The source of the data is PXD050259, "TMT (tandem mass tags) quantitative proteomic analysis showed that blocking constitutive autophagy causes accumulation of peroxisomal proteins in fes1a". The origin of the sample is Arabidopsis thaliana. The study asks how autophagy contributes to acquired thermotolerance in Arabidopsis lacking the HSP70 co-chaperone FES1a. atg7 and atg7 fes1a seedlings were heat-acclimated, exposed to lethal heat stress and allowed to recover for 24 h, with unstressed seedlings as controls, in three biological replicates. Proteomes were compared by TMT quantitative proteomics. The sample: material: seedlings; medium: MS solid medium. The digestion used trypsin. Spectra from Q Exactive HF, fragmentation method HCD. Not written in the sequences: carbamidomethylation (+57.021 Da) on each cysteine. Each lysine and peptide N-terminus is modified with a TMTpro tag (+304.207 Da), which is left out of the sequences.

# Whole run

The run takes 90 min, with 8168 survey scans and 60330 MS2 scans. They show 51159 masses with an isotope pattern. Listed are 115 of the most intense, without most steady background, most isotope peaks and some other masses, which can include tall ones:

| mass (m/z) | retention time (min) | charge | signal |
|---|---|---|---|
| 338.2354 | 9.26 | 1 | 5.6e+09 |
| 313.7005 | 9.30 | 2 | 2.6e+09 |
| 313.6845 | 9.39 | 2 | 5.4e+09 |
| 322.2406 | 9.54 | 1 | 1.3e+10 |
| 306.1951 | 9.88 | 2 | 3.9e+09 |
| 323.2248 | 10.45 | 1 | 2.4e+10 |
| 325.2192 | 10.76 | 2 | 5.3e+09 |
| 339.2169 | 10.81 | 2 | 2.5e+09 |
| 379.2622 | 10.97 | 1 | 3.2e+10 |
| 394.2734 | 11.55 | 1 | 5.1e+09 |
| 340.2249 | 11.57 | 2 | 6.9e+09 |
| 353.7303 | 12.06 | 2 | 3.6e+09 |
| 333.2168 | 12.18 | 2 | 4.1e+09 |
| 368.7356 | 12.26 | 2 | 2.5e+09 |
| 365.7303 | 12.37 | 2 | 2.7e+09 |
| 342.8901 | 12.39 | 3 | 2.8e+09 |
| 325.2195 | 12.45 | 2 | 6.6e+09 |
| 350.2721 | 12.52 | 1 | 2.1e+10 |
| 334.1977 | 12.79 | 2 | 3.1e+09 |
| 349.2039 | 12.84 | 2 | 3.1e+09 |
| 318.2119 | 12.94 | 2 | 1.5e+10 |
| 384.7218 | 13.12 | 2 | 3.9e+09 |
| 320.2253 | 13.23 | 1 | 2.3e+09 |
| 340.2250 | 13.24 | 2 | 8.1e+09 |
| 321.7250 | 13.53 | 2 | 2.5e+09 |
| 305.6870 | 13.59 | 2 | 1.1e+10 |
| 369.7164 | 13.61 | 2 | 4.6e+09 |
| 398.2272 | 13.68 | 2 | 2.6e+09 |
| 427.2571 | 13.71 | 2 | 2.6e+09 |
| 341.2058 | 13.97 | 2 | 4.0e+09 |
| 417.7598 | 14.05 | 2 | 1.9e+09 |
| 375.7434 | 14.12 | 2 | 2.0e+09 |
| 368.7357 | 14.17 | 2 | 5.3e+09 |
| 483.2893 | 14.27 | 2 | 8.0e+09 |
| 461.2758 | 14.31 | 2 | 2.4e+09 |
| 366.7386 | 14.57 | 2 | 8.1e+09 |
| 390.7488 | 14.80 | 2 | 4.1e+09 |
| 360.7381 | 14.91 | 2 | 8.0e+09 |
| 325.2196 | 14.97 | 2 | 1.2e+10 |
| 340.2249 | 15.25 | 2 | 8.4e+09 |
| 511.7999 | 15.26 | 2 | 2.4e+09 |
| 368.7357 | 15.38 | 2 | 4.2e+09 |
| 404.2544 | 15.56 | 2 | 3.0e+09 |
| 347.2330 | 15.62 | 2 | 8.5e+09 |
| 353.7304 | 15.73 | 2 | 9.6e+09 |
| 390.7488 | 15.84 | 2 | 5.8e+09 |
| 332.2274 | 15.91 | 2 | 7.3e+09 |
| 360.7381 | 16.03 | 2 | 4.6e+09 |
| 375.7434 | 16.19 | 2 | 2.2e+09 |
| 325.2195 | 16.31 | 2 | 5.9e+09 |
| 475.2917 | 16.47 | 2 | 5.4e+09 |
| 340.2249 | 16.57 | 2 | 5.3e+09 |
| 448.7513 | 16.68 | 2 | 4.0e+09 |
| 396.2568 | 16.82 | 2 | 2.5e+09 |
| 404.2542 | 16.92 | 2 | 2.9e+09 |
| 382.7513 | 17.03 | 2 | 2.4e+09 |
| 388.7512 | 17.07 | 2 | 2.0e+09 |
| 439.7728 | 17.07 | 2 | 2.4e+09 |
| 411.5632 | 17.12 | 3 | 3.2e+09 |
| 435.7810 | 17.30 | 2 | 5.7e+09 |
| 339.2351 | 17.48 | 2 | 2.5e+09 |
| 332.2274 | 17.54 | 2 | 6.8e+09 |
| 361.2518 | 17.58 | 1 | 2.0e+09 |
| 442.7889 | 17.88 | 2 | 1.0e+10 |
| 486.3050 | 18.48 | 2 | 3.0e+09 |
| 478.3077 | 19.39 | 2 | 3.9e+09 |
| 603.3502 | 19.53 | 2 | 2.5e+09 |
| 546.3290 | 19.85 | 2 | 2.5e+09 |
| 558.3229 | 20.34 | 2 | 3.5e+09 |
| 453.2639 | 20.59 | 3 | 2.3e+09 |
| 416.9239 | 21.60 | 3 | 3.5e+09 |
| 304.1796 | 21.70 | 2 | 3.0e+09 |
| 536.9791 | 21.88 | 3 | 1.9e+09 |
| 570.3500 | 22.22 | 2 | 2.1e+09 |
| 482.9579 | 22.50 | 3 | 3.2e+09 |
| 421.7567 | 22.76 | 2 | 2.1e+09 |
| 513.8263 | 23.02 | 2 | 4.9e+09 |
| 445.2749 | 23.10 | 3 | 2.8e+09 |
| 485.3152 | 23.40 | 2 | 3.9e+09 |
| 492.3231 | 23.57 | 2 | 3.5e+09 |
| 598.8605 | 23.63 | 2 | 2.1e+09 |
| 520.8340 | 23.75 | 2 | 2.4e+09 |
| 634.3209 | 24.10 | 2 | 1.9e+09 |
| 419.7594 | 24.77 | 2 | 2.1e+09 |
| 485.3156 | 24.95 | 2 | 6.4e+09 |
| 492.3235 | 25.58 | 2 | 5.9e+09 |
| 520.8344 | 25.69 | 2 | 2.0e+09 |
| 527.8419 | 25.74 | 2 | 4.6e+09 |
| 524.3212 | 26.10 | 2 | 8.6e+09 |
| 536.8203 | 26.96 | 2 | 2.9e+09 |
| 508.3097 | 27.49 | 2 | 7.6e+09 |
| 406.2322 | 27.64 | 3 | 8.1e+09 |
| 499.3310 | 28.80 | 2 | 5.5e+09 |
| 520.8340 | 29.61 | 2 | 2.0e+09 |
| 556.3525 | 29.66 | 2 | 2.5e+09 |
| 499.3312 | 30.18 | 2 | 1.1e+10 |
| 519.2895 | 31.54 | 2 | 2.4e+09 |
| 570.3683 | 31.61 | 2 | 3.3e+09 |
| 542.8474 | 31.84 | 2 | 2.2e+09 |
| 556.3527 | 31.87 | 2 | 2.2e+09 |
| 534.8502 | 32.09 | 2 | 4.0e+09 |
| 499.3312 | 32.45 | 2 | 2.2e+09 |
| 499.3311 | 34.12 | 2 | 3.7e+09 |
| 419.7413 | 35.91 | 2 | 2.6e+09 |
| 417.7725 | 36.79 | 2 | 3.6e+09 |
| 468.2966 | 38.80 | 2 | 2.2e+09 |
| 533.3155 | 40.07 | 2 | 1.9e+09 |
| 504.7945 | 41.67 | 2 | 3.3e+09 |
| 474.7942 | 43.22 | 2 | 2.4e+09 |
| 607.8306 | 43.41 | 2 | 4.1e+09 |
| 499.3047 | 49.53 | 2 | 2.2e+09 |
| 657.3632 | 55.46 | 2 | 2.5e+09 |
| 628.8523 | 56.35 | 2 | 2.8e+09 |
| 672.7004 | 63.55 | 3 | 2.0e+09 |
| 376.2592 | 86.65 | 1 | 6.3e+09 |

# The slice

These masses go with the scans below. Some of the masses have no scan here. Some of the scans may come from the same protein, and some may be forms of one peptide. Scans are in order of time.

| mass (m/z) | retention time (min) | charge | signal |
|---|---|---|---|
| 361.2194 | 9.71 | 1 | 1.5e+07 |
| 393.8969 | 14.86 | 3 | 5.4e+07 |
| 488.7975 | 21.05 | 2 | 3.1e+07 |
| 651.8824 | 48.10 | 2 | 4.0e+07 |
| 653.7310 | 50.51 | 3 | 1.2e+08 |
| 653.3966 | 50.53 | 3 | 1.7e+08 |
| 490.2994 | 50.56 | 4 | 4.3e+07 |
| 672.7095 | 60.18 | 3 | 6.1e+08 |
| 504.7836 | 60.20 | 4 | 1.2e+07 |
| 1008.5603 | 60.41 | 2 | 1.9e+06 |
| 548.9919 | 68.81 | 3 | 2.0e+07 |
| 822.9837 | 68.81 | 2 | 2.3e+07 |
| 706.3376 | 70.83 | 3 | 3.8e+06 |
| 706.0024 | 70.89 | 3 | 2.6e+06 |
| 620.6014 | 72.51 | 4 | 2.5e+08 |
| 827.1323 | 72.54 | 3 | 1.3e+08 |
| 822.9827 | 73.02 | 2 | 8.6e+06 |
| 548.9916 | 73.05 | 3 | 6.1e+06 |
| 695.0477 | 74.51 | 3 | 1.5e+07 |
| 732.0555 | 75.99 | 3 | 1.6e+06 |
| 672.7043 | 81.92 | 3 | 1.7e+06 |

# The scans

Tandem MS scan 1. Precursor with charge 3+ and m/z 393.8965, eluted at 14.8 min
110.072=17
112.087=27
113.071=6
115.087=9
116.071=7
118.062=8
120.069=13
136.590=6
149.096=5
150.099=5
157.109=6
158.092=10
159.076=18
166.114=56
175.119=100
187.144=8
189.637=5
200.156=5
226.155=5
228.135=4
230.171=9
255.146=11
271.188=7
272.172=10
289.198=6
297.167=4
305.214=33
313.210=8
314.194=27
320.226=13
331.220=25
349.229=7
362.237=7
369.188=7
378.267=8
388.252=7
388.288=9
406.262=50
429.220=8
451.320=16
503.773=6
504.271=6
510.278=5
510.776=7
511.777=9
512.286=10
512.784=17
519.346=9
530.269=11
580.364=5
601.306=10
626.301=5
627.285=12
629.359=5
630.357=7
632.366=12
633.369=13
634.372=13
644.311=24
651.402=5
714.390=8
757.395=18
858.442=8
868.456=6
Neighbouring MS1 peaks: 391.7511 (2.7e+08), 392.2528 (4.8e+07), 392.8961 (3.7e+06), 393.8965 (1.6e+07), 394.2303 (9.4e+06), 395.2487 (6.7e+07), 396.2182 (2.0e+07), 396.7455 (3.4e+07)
Best match: TLNTDRR
P(correct): 0.55
Labelled peaks: 175.119: y1, 166.114: y2++, 406.262: b1, 305.214: cleaved tag, 112.087: imm(R-NH3), 314.194: y2-NH3, 331.220: y2, 644.311: y5-NH3, 757.395: y6-NH3, 530.269: y4-NH3, 158.092: y1-NH3, 519.346: b2, 313.210: y2-H2O, 378.267: a1, 429.220: y3-NH3, 157.109: y1-H2O, 228.135: internal LN

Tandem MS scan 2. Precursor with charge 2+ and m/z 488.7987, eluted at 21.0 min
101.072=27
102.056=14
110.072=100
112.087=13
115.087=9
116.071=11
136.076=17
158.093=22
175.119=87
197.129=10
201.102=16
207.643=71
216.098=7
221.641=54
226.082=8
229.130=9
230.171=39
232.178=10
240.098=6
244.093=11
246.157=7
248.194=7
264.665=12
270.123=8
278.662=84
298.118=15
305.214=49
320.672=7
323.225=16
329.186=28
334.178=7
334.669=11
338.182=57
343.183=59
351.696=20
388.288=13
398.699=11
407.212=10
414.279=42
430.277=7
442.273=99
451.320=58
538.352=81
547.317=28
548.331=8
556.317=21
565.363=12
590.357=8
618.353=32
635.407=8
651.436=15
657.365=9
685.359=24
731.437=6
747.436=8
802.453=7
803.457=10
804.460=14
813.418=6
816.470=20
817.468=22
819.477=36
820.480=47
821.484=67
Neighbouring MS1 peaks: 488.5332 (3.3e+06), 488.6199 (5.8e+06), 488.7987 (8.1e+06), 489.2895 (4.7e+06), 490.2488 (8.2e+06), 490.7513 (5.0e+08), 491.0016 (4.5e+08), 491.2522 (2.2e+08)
Best match: GANALAR
P(correct): 0.90
Labelled peaks: 175.119: y1, 305.214: cleaved tag, 618.353: b4, 547.317: b3, 158.093: y1-NH3, 112.087: imm(R-NH3), 229.130: y2-NH3, 590.357: a4, 430.277: y4, 246.157: y2, 731.437: b5

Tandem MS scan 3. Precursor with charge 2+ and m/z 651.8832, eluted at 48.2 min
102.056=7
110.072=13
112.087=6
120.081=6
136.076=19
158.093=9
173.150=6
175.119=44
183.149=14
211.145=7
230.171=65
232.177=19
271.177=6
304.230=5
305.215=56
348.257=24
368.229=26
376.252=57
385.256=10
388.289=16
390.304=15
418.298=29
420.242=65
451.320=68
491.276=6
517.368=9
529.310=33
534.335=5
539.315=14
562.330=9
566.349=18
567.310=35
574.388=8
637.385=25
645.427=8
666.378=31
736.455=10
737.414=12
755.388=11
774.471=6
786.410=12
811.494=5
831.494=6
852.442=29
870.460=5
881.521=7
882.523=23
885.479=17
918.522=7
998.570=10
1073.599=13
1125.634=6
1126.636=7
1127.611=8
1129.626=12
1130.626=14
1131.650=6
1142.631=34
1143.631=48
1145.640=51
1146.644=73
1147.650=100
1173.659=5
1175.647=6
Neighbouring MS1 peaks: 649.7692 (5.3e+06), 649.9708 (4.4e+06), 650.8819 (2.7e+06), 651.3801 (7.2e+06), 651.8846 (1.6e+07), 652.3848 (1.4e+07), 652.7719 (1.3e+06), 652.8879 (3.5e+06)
Best match: LVGAEGSPIR
P(correct): 0.90
Labelled peaks: 305.215: cleaved tag, 175.119: y1, 529.310: y5, 418.298: b1, 368.229: y3-NH3, 885.479: y9, 390.304: a1, 786.410: y8, 385.256: y3, 517.368: b2, 158.093: y1-NH3, 574.388: b3, 645.427: b4, 918.522: b7, 102.056: imm(E), 774.471: b5, 831.494: b6, 112.087: imm(R-NH3), 271.177: y2-NH3

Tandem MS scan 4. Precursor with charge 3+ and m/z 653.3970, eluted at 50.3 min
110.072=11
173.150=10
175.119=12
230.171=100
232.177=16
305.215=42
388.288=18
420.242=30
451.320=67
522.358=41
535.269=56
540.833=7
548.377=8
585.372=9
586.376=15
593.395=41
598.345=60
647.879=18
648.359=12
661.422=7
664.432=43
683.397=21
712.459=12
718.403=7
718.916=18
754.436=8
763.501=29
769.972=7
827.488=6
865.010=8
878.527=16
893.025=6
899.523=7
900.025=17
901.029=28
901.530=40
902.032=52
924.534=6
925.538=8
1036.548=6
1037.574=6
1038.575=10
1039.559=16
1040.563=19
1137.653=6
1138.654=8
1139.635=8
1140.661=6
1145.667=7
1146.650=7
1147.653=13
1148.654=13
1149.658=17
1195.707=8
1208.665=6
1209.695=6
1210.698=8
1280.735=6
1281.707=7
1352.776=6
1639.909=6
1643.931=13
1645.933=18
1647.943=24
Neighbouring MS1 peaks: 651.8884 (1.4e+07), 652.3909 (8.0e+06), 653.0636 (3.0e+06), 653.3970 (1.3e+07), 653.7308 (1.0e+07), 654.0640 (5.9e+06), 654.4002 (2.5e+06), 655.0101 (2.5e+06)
Best match: DDLKDVAAAK
P(correct): 0.99
Labelled peaks: 451.320: y1, 598.345: b5++, 535.269: b2, 664.432: y4, 305.215: cleaved tag, 522.358: y2, 593.395: y3, 420.242: b1, 763.501: y5, 683.397: b7++, 718.916: b8++, 647.879: b6++, 878.527: y6, 648.359: b3, 712.459: y8++, 754.436: b9++, 540.833: b4++, 769.972: y9++, 661.422: internal DLK

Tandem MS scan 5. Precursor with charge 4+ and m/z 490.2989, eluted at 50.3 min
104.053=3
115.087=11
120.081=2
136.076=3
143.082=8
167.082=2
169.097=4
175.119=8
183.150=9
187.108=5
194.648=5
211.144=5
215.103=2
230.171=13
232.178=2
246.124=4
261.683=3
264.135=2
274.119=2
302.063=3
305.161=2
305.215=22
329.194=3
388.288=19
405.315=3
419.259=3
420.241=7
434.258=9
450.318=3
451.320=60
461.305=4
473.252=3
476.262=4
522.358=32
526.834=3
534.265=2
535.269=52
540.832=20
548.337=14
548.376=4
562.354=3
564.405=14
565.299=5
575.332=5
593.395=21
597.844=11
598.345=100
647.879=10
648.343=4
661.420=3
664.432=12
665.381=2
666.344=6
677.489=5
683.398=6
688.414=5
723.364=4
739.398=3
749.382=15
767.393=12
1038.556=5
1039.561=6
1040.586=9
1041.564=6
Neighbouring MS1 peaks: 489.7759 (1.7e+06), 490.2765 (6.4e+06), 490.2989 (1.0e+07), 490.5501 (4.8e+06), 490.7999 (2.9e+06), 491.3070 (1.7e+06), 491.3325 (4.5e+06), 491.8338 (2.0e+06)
The same neutral mass as scan 4, at another charge and at about the same time. Recurring here: scan 4's b4++, b5++, b6++, b7++, y1, y2, y3 and y4.
Best match: DDLKDVAAAK
P(correct): 0.99
Labelled peaks: 598.345: b5++, 451.320: y1, 535.269: b2, 522.358: y2, 305.215: cleaved tag, 593.395: y3, 540.832: b4++, 548.337: internal KD, 664.432: y4, 115.087: internal AA-CO, 647.879: b6++, 143.082: internal AA, 420.241: b1, 683.398: b7++, 187.108: internal DV-CO, 261.683: y2++, 661.420: internal DLK, 215.103: internal DV

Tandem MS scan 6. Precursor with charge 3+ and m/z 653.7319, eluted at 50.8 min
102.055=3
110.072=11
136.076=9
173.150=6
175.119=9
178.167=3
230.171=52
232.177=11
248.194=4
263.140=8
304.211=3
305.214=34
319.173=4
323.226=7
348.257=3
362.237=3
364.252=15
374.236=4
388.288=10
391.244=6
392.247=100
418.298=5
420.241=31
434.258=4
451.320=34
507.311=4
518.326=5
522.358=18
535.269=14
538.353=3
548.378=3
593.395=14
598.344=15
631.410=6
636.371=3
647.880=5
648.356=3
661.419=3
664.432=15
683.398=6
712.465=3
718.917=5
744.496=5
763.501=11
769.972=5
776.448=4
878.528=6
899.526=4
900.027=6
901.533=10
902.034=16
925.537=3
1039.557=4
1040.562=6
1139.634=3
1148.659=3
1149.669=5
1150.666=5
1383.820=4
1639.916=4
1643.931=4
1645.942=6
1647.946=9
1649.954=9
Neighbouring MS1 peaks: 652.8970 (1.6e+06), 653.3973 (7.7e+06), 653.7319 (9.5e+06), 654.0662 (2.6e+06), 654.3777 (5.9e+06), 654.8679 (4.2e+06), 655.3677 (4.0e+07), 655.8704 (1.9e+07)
Best match: DDLKDVAAAK via the M+1 peak
P(correct): 0.99
Labelled peaks: 392.247: a1, 451.320: y1, 305.214: cleaved tag, 420.241: b1, 522.358: y2, 598.344: b5++, 664.432: y4, 535.269: b2, 593.395: y3, 763.501: y5, 683.398: b7++, 878.528: y6, 769.972: y9++, 647.880: b6++, 718.917: b8++, 776.448: internal DLKD, 648.356: b3, 661.419: internal DLK, 712.465: y8++

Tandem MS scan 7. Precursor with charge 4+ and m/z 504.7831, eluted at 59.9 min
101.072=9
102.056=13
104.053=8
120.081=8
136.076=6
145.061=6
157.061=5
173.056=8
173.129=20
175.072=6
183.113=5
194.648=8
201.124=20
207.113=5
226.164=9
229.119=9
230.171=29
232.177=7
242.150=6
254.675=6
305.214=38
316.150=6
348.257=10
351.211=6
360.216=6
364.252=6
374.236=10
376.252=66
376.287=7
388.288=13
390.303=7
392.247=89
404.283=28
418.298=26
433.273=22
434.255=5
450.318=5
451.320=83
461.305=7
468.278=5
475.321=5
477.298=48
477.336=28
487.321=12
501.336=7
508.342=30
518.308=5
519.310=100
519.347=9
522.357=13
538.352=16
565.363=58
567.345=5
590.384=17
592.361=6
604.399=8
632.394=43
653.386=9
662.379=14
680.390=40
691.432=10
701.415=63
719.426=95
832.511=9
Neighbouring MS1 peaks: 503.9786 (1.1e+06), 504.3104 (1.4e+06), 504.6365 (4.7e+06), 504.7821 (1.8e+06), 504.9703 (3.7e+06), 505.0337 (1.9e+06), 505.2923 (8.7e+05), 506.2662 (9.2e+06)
Best match: ITAELQAASSSDSK
P(correct): 0.99
Labelled peaks: 719.426: b4, 451.320: y1, 701.415: b4-H2O, 305.214: cleaved tag, 418.298: b1, 590.384: b3, 538.352: y2, 102.056: imm(E), 691.432: a4, 832.511: b5, 519.347: b2, 101.072: imm(Q), 226.164: y1++, 501.336: b2-H2O, 390.303: a1

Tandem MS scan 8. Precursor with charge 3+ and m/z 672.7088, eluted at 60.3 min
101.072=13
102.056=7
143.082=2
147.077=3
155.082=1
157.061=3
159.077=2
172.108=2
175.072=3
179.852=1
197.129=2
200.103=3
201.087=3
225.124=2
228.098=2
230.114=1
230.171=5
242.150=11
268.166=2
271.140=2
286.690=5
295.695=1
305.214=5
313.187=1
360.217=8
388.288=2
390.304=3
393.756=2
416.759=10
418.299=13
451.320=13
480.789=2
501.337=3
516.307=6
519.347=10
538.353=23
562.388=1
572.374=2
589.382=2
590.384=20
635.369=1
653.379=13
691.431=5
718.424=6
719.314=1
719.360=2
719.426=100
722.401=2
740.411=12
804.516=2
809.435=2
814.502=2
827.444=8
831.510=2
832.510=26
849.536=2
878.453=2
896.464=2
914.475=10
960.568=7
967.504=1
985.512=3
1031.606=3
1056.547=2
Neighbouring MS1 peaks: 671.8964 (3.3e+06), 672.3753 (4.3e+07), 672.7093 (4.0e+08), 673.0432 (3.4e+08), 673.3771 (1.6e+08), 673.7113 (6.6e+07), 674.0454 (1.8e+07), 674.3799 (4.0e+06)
Same neutral mass as scan 7, in a different charge state and at about the same time. The peaks in common include scan 7's b1, b2, b3, b4, b5, y1 and y2.
Best match: ITAELQAASSSDSK
P(correct): 0.99
Labelled peaks: 719.426: b4, 832.510: b5, 538.353: y2, 590.384: b3, 418.299: b1, 451.320: y1, 101.072: imm(Q), 653.379: y3, 740.411: y4, 242.150: internal LQ, 519.347: b2, 914.475: y6, 827.444: y5, 102.056: imm(E), 960.568: b6, 305.214: cleaved tag, 691.431: a4, 985.512: y7, 201.087: internal AE, 200.103: internal QA, 175.072: internal SS, 501.337: b2-H2O, 1031.606: b7, 157.061: internal SS-H2O, 390.304: a1, 147.077: internal SS-CO, 1056.547: y8, 172.108: internal QA-CO, 572.374: b3-H2O, 143.082: internal AA, 804.516: a5, 159.077: internal AS, 722.401: y4-H2O, 896.464: y6-H2O, 814.502: b5-H2O, 271.140: internal QAA, 809.435: y5-H2O, 562.388: a3, 230.114: internal AAS, 313.187: internal LQA, 635.369: y3-H2O, 967.504: y7-H2O

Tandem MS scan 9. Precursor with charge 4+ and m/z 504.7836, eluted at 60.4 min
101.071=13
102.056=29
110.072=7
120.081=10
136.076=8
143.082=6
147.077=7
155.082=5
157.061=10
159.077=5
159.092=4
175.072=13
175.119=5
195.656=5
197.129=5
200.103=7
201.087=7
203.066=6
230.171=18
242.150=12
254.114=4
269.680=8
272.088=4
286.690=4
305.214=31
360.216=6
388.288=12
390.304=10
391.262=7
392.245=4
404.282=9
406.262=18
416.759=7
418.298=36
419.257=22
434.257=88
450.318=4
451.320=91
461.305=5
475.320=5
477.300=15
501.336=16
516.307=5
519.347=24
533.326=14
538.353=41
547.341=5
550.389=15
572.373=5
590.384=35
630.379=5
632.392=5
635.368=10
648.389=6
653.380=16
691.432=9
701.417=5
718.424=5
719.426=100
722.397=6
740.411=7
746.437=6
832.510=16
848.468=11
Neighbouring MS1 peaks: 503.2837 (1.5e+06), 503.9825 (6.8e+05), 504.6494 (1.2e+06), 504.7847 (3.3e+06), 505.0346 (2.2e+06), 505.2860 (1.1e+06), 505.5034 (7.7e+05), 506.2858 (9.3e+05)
Same neutral mass as scan 8, in a different charge state and at about the same time. Recurring here: that scan's b2, b3, b4, b5, y1, y2, y3 and y4.
Best match: ITAELQAASSSDSK
P(correct): 0.99
Labelled peaks: 719.426: b4, 451.320: y1, 538.353: y2, 418.298: b1, 590.384: b3, 305.214: cleaved tag, 102.056: imm(E), 519.347: b2, 653.380: y3, 501.336: b2-H2O, 832.510: b5, 101.071: imm(Q), 175.072: internal SS, 242.150: internal LQ, 157.061: internal SS-H2O, 390.304: a1, 635.368: y3-H2O, 691.432: a4, 269.680: y2++, 201.087: internal AE, 200.103: internal QA, 740.411: y4, 147.077: internal SS-CO, 143.082: internal AA, 203.066: internal SD, 722.397: y4-H2O, 572.373: b3-H2O, 159.077: internal AS, 701.417: b4-H2O

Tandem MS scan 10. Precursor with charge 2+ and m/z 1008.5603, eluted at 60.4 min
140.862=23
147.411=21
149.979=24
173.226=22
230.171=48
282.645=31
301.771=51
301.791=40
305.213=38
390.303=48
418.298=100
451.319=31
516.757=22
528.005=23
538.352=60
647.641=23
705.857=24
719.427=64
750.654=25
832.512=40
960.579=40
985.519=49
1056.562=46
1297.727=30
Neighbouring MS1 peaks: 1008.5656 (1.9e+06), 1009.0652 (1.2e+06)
The same neutral mass as scan 9, at another charge and at about the same time. Recurring here: scan 9's b1, b4, b5, y1 and y2.
Best match: ITAELQAASSSDSK
P(correct): 0.99
Labelled peaks: 418.298: b1, 719.427: b4, 538.352: y2, 985.519: y7, 390.303: a1, 1056.562: y8, 960.579: b6, 832.512: b5, 305.213: cleaved tag, 451.319: y1

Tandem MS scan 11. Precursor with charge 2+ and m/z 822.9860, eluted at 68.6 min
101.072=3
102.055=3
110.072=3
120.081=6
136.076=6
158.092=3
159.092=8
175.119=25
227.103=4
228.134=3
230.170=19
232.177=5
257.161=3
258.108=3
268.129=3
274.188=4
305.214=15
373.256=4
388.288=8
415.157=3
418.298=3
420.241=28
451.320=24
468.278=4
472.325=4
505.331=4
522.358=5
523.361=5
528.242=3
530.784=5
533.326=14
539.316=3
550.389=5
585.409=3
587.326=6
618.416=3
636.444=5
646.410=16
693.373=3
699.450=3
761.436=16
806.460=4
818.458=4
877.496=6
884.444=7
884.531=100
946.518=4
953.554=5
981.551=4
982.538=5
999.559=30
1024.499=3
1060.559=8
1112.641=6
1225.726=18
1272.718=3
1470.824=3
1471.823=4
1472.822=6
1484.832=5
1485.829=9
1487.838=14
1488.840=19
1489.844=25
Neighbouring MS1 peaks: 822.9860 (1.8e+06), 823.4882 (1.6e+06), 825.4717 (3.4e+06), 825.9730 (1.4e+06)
Best match: DLLN[Deamidated]GQNIVVVR
P(correct): 0.99
Labelled peaks: 884.531: y8, 999.559: y9, 420.241: b1, 175.119: y1, 1225.726: y11, 646.410: b3, 761.436: b4, 305.214: cleaved tag, 533.326: b2, 1060.559: b7, 1112.641: y10, 982.538: y9-NH3, 505.331: a2, 818.458: b5, 946.518: b6, 274.188: y2, 472.325: y4, 373.256: y3, 101.072: imm(Q), 257.161: y2-NH3, 228.134: internal NI, 158.092: y1-NH3, 1272.718: b9, 585.409: y5, 415.157: internal N[Deamidated]GQN, 699.450: y6, 618.416: a3

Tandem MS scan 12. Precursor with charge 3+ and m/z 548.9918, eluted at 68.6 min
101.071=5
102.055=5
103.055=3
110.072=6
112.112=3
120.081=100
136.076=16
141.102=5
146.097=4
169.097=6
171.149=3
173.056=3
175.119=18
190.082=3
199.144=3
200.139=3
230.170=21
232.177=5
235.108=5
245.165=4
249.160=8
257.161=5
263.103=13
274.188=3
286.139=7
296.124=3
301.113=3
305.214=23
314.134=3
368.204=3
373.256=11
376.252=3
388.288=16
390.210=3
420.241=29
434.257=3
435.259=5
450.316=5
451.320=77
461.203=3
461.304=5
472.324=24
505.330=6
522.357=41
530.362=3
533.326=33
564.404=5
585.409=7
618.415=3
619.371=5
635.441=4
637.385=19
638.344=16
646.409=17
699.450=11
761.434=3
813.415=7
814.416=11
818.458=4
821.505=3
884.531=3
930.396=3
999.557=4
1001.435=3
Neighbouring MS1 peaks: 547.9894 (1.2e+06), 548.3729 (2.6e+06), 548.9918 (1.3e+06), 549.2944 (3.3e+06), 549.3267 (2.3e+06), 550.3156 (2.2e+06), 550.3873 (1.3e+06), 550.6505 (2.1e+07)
The same neutral mass as scan 11, in a different charge state and at about the same time. The peaks in common include that scan's y1, y2, y3, y4, y5, y6, y8 and y9.
Best match: DLLN[Deamidated]GQNIVVVR
P(correct): 0.99
Labelled peaks: 533.326: b2, 420.241: b1, 472.324: y4, 305.214: cleaved tag, 175.119: y1, 646.409: b3, 373.256: y3, 699.450: y6, 585.409: y5, 286.139: internal LN[Deamidated]G, 505.330: a2, 101.071: imm(Q), 257.161: y2-NH3, 818.458: b5, 999.557: y9, 274.188: y2, 434.257: y8-NH3++, 618.415: a3, 301.113: internal N[Deamidated]GQ, 884.531: y8, 761.434: b4

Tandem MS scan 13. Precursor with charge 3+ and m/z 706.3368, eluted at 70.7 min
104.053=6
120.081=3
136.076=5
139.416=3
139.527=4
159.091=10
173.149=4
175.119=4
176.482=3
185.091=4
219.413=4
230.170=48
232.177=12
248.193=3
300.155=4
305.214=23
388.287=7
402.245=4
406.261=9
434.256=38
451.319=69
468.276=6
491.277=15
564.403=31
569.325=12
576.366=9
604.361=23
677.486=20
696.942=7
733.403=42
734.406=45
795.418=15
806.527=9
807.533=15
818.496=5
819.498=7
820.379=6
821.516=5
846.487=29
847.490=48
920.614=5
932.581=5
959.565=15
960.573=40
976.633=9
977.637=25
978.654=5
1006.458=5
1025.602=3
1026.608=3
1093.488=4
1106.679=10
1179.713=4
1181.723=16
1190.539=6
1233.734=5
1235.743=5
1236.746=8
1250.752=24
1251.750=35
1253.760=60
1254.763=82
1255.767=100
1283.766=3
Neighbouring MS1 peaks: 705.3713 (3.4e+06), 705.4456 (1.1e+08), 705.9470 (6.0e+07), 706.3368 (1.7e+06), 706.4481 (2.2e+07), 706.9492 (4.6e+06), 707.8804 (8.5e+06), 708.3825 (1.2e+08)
Best match: YTPEMPSWDSSEGIGR via the M+1 peak
P(correct): 0.90
Labelled peaks: 305.214: cleaved tag, 795.418: b4, 569.325: b2, 159.091: imm(W), 468.276: b1, 104.053: imm(M), 820.379: y8, 1190.539: y11, 136.076: imm(Y), 1006.458: y9, 1093.488: y10, 175.119: y1, 402.245: y4

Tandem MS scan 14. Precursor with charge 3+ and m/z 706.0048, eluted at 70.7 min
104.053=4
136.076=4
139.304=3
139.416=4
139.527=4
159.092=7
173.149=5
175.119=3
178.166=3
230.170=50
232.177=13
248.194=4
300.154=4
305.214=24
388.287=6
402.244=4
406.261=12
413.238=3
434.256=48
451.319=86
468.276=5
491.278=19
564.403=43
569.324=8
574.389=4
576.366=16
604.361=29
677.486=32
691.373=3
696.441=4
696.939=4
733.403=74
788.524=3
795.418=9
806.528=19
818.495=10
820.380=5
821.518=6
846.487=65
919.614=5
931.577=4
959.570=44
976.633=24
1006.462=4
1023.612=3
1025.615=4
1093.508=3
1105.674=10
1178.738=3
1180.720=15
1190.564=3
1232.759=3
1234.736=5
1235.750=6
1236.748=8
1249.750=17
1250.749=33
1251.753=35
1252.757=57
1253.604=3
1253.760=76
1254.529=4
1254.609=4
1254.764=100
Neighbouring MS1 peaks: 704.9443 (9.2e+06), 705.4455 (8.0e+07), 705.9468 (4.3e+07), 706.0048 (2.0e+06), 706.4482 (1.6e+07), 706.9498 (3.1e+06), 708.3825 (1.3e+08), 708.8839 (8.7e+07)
Best match: YTPEMPSWDSSEGIGR
P(correct): 0.90
Labelled peaks: 305.214: cleaved tag, 795.418: b4, 569.324: b2, 159.092: imm(W), 820.380: y8, 468.276: b1, 136.076: imm(Y), 104.053: imm(M), 1006.462: y9, 402.244: y4, 175.119: y1

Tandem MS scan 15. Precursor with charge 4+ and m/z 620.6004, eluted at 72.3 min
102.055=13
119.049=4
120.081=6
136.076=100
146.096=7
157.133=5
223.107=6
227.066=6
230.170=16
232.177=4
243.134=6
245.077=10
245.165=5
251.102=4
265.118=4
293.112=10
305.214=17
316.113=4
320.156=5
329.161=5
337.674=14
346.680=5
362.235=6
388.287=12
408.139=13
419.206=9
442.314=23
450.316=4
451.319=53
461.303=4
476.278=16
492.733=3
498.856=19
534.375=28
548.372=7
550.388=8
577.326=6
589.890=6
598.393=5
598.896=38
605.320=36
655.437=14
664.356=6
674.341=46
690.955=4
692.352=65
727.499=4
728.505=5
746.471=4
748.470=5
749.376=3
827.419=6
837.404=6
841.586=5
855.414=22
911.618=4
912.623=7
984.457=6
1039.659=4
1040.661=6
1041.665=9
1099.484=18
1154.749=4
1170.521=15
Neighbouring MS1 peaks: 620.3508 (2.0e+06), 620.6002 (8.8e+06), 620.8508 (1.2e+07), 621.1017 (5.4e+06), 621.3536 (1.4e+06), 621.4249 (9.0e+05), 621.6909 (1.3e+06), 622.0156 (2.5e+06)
Best match: GNESYEDAIEALKK
P(correct): 0.99
Labelled peaks: 136.076: imm(Y), 692.352: b4, 451.319: y1, 674.341: b4-H2O, 598.896: y5++, 605.320: b3, 534.375: y4++, 442.314: y2++, 855.414: b5, 498.856: y3++, 1099.484: b7, 305.214: cleaved tag, 476.278: b2, 1170.521: b8, 655.437: y6++, 408.139: internal YED, 102.055: imm(E), 293.112: internal YE, 245.077: internal ED, 984.457: b6, 227.066: internal ED-H2O, 589.890: y5-H2O++, 664.356: a4, 837.404: b5-H2O, 577.326: a3, 223.107: internal SY-CO, 827.419: a5, 243.134: internal IE, 362.235: b1, 748.470: y8++, 746.471: internal EALK, 251.102: internal SY, 690.955: y7++, 316.113: internal EDA, 265.118: internal YE-CO

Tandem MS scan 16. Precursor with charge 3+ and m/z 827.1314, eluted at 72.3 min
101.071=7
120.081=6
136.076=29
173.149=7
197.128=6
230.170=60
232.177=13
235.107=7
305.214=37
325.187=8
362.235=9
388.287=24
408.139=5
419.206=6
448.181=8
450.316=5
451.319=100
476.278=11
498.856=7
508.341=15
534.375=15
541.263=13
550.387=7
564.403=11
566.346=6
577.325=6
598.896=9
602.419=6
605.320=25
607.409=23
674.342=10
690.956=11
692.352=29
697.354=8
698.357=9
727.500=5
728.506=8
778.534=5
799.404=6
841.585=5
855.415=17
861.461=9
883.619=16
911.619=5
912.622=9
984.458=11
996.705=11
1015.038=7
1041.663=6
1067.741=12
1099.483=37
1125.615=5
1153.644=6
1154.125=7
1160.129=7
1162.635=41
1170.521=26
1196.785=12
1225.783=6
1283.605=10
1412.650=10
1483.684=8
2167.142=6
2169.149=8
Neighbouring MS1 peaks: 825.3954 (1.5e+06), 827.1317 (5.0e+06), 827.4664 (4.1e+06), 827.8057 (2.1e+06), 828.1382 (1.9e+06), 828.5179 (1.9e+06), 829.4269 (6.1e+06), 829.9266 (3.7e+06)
The same neutral mass as scan 15, in a different charge state and at about the same time. Recurring here: that scan's b6, b7, b8, y1, y3++, y4++, y5++ and y7++.
Best match: GNESYEDAIEALKK
P(correct): 0.99
Labelled peaks: 451.319: y1, 305.214: cleaved tag, 1099.483: b7, 692.352: b4, 136.076: imm(Y), 1170.521: b8, 605.320: b3, 855.415: b5, 883.619: y2, 534.375: y4++, 1067.741: y4, 1196.785: y5, 996.705: y3, 690.956: y7++, 476.278: b2, 984.458: b6, 674.342: b4-H2O, 1412.650: b10, 1283.605: b9, 598.896: y5++, 362.235: b1, 1483.684: b11, 498.856: y3++, 1015.038: b13++, 577.325: a3, 408.139: internal YED

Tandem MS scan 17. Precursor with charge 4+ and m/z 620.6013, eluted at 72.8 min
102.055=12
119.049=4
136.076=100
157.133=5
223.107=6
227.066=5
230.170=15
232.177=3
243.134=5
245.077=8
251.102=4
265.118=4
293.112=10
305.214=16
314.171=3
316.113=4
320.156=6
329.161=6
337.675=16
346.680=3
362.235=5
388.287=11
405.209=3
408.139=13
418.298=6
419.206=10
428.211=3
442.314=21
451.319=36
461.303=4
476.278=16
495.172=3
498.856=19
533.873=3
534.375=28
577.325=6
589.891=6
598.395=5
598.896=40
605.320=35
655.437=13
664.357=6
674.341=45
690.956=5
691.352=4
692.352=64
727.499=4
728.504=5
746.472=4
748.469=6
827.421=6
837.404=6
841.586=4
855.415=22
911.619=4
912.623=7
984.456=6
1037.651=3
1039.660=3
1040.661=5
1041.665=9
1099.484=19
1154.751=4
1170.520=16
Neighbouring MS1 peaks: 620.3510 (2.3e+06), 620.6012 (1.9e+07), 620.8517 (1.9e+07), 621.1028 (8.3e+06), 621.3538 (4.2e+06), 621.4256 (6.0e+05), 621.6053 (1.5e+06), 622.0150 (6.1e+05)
The same precursor as scan 15. Shared peaks include scan 15's y1, y2++, y3++, y4++, y5++, y6++, y7++ and y8++.
Best match: GNESYEDAIEALKK
P(correct): 0.99
Labelled peaks: 136.076: imm(Y), 692.352: b4, 674.341: b4-H2O, 598.896: y5++, 451.319: y1, 605.320: b3, 534.375: y4++, 855.415: b5, 442.314: y2++, 498.856: y3++, 1099.484: b7, 1170.520: b8, 305.214: cleaved tag, 476.278: b2, 655.437: y6++, 408.139: internal YED, 102.055: imm(E), 293.112: internal YE, 245.077: internal ED, 589.891: y5-H2O++, 223.107: internal SY-CO, 984.456: b6, 837.404: b5-H2O, 664.357: a4, 748.469: y8++, 577.325: a3, 827.421: a5, 227.066: internal ED-H2O, 690.956: y7++, 243.134: internal IE, 362.235: b1, 316.113: internal EDA, 265.118: internal YE-CO, 746.472: internal EALK, 251.102: internal SY, 495.172: internal SYED, 314.171: internal AIE

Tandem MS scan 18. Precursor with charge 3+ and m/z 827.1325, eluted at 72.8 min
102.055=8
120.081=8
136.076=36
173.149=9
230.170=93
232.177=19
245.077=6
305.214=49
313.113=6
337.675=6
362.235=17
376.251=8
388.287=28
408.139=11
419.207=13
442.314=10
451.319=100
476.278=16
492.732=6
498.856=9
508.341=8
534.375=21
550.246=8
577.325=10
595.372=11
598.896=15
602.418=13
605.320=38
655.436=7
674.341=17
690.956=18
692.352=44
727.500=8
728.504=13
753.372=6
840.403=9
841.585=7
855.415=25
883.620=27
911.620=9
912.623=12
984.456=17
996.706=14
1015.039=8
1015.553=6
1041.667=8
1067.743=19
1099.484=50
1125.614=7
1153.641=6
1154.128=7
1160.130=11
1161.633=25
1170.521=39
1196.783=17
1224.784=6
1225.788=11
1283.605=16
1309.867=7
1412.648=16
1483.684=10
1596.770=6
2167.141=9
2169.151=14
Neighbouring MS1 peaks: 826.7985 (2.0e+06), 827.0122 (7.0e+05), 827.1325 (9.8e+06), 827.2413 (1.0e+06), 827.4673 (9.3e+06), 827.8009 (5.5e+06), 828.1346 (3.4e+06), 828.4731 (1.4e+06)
Same neutral mass as scan 17, at another charge and at about the same time. Shared peaks include scan 17's b8, y1, y2++, y3++, y4++, y5++, y6++ and y7++.
Best match: GNESYEDAIEALKK
P(correct): 0.99
Labelled peaks: 451.319: y1, 1099.484: b7, 305.214: cleaved tag, 692.352: b4, 1170.521: b8, 605.320: b3, 136.076: imm(Y), 883.620: y2, 855.415: b5, 534.375: y4++, 1067.743: y4, 690.956: y7++, 984.456: b6, 362.235: b1, 1196.783: y5, 674.341: b4-H2O, 476.278: b2, 1283.605: b9, 1412.648: b10, 598.896: y5++, 996.706: y3, 408.139: internal YED, 442.314: y2++, 1483.684: b11, 577.325: a3, 498.856: y3++, 102.055: imm(E), 1015.039: b13++, 655.436: y6++, 1309.867: y6, 1596.770: b12, 245.077: internal ED

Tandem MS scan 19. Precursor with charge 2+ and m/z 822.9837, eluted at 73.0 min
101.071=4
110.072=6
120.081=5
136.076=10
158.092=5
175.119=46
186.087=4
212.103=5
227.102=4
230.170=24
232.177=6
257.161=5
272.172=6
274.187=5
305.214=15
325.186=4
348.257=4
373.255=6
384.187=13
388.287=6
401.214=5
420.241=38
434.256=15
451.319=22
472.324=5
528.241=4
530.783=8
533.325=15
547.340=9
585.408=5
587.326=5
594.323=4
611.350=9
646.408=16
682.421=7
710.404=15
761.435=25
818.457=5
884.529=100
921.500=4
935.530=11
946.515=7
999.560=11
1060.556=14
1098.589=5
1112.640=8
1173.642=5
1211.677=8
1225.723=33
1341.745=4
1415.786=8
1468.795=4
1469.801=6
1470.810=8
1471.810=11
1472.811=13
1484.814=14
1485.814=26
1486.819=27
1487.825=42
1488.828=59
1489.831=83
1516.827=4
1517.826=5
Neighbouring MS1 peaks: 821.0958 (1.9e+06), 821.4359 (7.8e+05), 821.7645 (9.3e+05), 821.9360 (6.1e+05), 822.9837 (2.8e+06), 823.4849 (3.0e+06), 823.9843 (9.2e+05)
Same neutral mass as scan 12, in a different charge state, but 4 min later. Recurring here: that scan's b5, y1, y2, y3, y4, y5, y8 and y9.
Best match: DLLN[Deamidated]GQNIVVVR
P(correct): 0.99
Labelled peaks: 884.529: y8, 175.119: y1, 420.241: b1, 1225.723: y11, 761.435: b4, 646.408: b3, 533.325: b2, 305.214: cleaved tag, 434.256: y8-NH3++, 1060.556: b7, 999.560: y9, 1112.640: y10, 682.421: y6-NH3, 946.515: b6, 373.255: y3, 1173.642: b8, 472.324: y4, 274.187: y2, 158.092: y1-NH3, 257.161: y2-NH3, 585.408: y5, 818.457: b5, 101.071: imm(Q), 186.087: internal GQ

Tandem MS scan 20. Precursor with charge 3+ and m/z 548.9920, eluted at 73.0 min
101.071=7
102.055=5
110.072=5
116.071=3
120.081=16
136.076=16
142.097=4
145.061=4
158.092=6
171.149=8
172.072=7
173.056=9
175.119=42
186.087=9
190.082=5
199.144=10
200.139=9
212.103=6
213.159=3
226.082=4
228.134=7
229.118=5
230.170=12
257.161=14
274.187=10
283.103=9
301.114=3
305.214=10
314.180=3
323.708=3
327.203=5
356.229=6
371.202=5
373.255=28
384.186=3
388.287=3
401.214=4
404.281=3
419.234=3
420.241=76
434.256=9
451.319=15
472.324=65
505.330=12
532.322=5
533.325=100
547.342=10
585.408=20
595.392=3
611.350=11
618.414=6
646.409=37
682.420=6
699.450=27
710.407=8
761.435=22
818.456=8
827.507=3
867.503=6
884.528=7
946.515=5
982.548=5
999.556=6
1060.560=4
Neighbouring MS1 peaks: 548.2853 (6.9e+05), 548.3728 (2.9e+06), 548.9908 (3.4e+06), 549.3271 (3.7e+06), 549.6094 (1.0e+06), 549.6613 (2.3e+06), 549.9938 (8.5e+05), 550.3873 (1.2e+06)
The same precursor as scan 12, but 4 min later. The peaks in common include that scan's y1, y2, y3, y4, y5, y6, y8 and y9.
Best match: DLLN[Deamidated]GQNIVVVR
P(correct): 0.99
Labelled peaks: 533.325: b2, 420.241: b1, 472.324: y4, 175.119: y1, 646.409: b3, 373.255: y3, 699.450: y6, 761.435: b4, 585.408: y5, 257.161: y2-NH3, 505.330: a2, 274.187: y2, 305.214: cleaved tag, 199.144: internal VV, 434.256: y8-NH3++, 200.139: internal NI-CO, 173.056: internal N[Deamidated]G, 186.087: internal GQ, 171.149: internal VV-CO, 818.456: b5, 101.071: imm(Q), 884.528: y8, 228.134: internal NI, 158.092: y1-NH3, 618.414: a3, 999.556: y9, 867.503: y8-NH3, 682.420: y6-NH3, 356.229: y3-NH3, 327.203: internal NIV, 946.515: b6, 229.118: internal LN[Deamidated], 145.061: internal N[Deamidated]G-CO, 1060.560: b7, 213.159: internal IV, 301.114: internal N[Deamidated]GQ, 827.507: y7

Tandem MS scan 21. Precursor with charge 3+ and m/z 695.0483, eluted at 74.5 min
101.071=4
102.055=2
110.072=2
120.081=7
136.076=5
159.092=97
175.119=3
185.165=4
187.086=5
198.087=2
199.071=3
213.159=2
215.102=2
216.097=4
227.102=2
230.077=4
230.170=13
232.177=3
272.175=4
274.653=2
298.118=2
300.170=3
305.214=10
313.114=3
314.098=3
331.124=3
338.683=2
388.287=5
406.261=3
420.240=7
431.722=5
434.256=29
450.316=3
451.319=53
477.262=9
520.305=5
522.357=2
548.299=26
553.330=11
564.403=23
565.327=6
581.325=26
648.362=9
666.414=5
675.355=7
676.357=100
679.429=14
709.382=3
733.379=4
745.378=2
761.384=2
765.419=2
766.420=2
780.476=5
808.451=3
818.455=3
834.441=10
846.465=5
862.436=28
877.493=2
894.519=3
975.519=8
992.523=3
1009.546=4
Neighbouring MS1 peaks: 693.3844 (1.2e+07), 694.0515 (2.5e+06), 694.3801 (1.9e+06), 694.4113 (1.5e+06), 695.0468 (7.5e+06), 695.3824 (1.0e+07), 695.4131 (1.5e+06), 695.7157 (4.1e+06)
Best match: DGAQWLVDNTDIK
P(correct): 0.99
Labelled peaks: 676.357: b4, 159.092: imm(W), 451.319: y1, 862.436: b5, 548.299: b3, 564.403: y2, 679.429: y3, 834.441: a5, 305.214: cleaved tag, 648.362: a4, 477.262: b2, 975.519: b6, 420.240: b1, 520.305: a3, 780.476: y4, 216.097: internal NT, 230.077: internal DN, 101.071: imm(Q), 272.175: internal WL-CO, 1009.546: y6, 185.165: internal LV-CO, 331.124: internal DNT, 894.519: y5, 992.523: y6-NH3, 313.114: internal DNT-H2O, 300.170: internal WL, 877.493: y5-NH3, 198.087: internal NT-H2O, 215.102: internal VD, 213.159: internal LV

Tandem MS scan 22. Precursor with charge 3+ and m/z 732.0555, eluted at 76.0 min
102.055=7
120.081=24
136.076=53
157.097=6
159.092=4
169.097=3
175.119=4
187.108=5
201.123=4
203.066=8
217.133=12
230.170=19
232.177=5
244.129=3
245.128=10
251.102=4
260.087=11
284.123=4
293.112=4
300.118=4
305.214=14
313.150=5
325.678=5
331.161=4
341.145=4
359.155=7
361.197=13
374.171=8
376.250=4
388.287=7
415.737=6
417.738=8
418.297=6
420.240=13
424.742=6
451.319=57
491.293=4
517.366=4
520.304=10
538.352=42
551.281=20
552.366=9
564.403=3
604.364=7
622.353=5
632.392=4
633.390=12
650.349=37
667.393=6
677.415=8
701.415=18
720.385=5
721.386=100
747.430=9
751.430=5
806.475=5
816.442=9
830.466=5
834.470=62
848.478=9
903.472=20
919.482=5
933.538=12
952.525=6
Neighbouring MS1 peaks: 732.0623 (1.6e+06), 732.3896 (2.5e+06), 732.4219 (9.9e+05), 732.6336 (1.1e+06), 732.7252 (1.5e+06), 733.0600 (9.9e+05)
Best match: DMVALVSDGVSDYSK
P(correct): 0.99
Labelled peaks: 721.386: b4, 834.470: b5, 451.319: y1, 136.076: imm(Y), 538.352: y2, 650.349: b3, 903.472: y5, 551.281: b2, 701.415: y3, 305.214: cleaved tag, 420.240: b1, 933.538: b6, 260.087: internal SDG, 816.442: y4, 203.066: internal SD, 359.155: internal VSDG, 157.097: internal GV, 187.108: internal VS, 806.475: a5, 622.353: a3, 251.102: internal YS, 169.097: internal VS-H2O, 244.129: internal GVS
Probable second peptide in the scan: TNLNTYEVSIYPFEPSTDTK (4+, m/z 732.64): 520.304: b2, 552.366: y2, 633.390: b3, 667.393: y3, 747.430: b4, 848.478: b5, 952.525: y6

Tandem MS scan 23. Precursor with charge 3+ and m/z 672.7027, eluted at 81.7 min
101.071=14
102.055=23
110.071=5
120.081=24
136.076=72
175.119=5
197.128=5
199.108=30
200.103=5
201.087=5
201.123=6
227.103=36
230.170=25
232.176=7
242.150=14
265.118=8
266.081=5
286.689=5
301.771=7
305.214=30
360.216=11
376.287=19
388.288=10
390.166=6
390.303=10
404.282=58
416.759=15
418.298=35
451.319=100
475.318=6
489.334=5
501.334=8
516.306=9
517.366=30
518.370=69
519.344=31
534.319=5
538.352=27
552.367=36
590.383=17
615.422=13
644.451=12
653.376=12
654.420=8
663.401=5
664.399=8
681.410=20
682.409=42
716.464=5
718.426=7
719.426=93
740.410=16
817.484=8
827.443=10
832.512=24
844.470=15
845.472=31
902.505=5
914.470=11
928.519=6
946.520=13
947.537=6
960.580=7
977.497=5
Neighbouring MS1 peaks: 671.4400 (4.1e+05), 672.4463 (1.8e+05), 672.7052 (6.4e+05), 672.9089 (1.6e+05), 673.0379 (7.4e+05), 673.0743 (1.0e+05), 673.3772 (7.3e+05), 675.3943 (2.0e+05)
The same neutral mass as scan 7, at another charge, but 22 min later. Shared peaks include scan 7's b1, b2, b3, b4, b5, y1 and y2.
Best match: ITAELQAASSSDSK
P(correct): 0.90
Labelled peaks: 451.319: y1, 719.426: b4, 418.298: b1, 519.344: b2, 305.214: cleaved tag, 538.352: y2, 832.512: b5, 102.055: imm(E), 590.383: b3, 740.410: y4, 101.071: imm(Q), 653.376: y3, 914.470: y6, 827.443: y5, 390.303: a1, 501.334: b2-H2O

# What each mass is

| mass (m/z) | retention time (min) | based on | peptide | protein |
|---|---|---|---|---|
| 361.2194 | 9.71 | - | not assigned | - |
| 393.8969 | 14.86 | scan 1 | TLNTDRR (uncertain) | CYCLASE2 (or a close relative), if the peptide is right |
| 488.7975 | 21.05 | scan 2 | GANALAR | RPL13AA |
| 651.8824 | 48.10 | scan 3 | LVGAEGSPIR | CYCLASE2 |
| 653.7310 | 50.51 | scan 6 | DDLKDVAAAK via the M+1 peak | BCA2 |
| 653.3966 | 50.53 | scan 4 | DDLKDVAAAK | BCA2 |
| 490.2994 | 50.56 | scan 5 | DDLKDVAAAK | BCA2 |
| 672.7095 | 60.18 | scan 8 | ITAELQAASSSDSK | BCA2 |
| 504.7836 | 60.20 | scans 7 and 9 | ITAELQAASSSDSK | BCA2 |
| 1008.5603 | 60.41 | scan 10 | ITAELQAASSSDSK | BCA2 |
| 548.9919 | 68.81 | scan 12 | DLLN[Deamidated]GQNIVVVR | RPL13AA |
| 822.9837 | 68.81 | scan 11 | DLLN[Deamidated]GQNIVVVR | RPL13AA |
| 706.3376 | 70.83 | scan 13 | YTPEMPSWDSSEGIGR via the M+1 peak | CYCLASE2 |
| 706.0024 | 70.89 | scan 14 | YTPEMPSWDSSEGIGR | CYCLASE2 |
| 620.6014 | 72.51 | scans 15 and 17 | GNESYEDAIEALKK | BCA2 |
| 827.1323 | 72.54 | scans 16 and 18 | GNESYEDAIEALKK | BCA2 |
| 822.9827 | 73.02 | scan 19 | DLLN[Deamidated]GQNIVVVR | RPL13AA |
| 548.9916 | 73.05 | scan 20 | DLLN[Deamidated]GQNIVVVR | RPL13AA |
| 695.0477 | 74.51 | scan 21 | DGAQWLVDNTDIK | CYCLASE2 |
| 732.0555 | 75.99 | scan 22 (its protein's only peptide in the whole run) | DMVALVSDGVSDYSK | IPUT1 (rests on one peptide) |
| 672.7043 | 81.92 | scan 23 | ITAELQAASSSDSK | BCA2 |

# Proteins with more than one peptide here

- Scans 2, 11, 12, 19 and 20: 2 peptides of Large ribosomal subunit protein uL13z (RPL13AA, Q9SFU1). These scans cover residues 31-42 and 100-106 of its 206 residues.
- Scans 3, 13, 14 and 21: 3 peptides of Cyclase-like protein 2 (CYCLASE2, Q94JT5). These scans cover residues 65-80, 193-205 and 258-267 of its 272 residues. Scan 1 may belong here too.
- Scans 4, 5, 6, 7, 8, 9, 10, 15, 16, 17, 18 and 23: 3 peptides of Beta carbonic anhydrase 2, chloroplastic (BCA2, P42737). These scans cover residues 74-87, 93-102 and 106-119 of its 331 residues.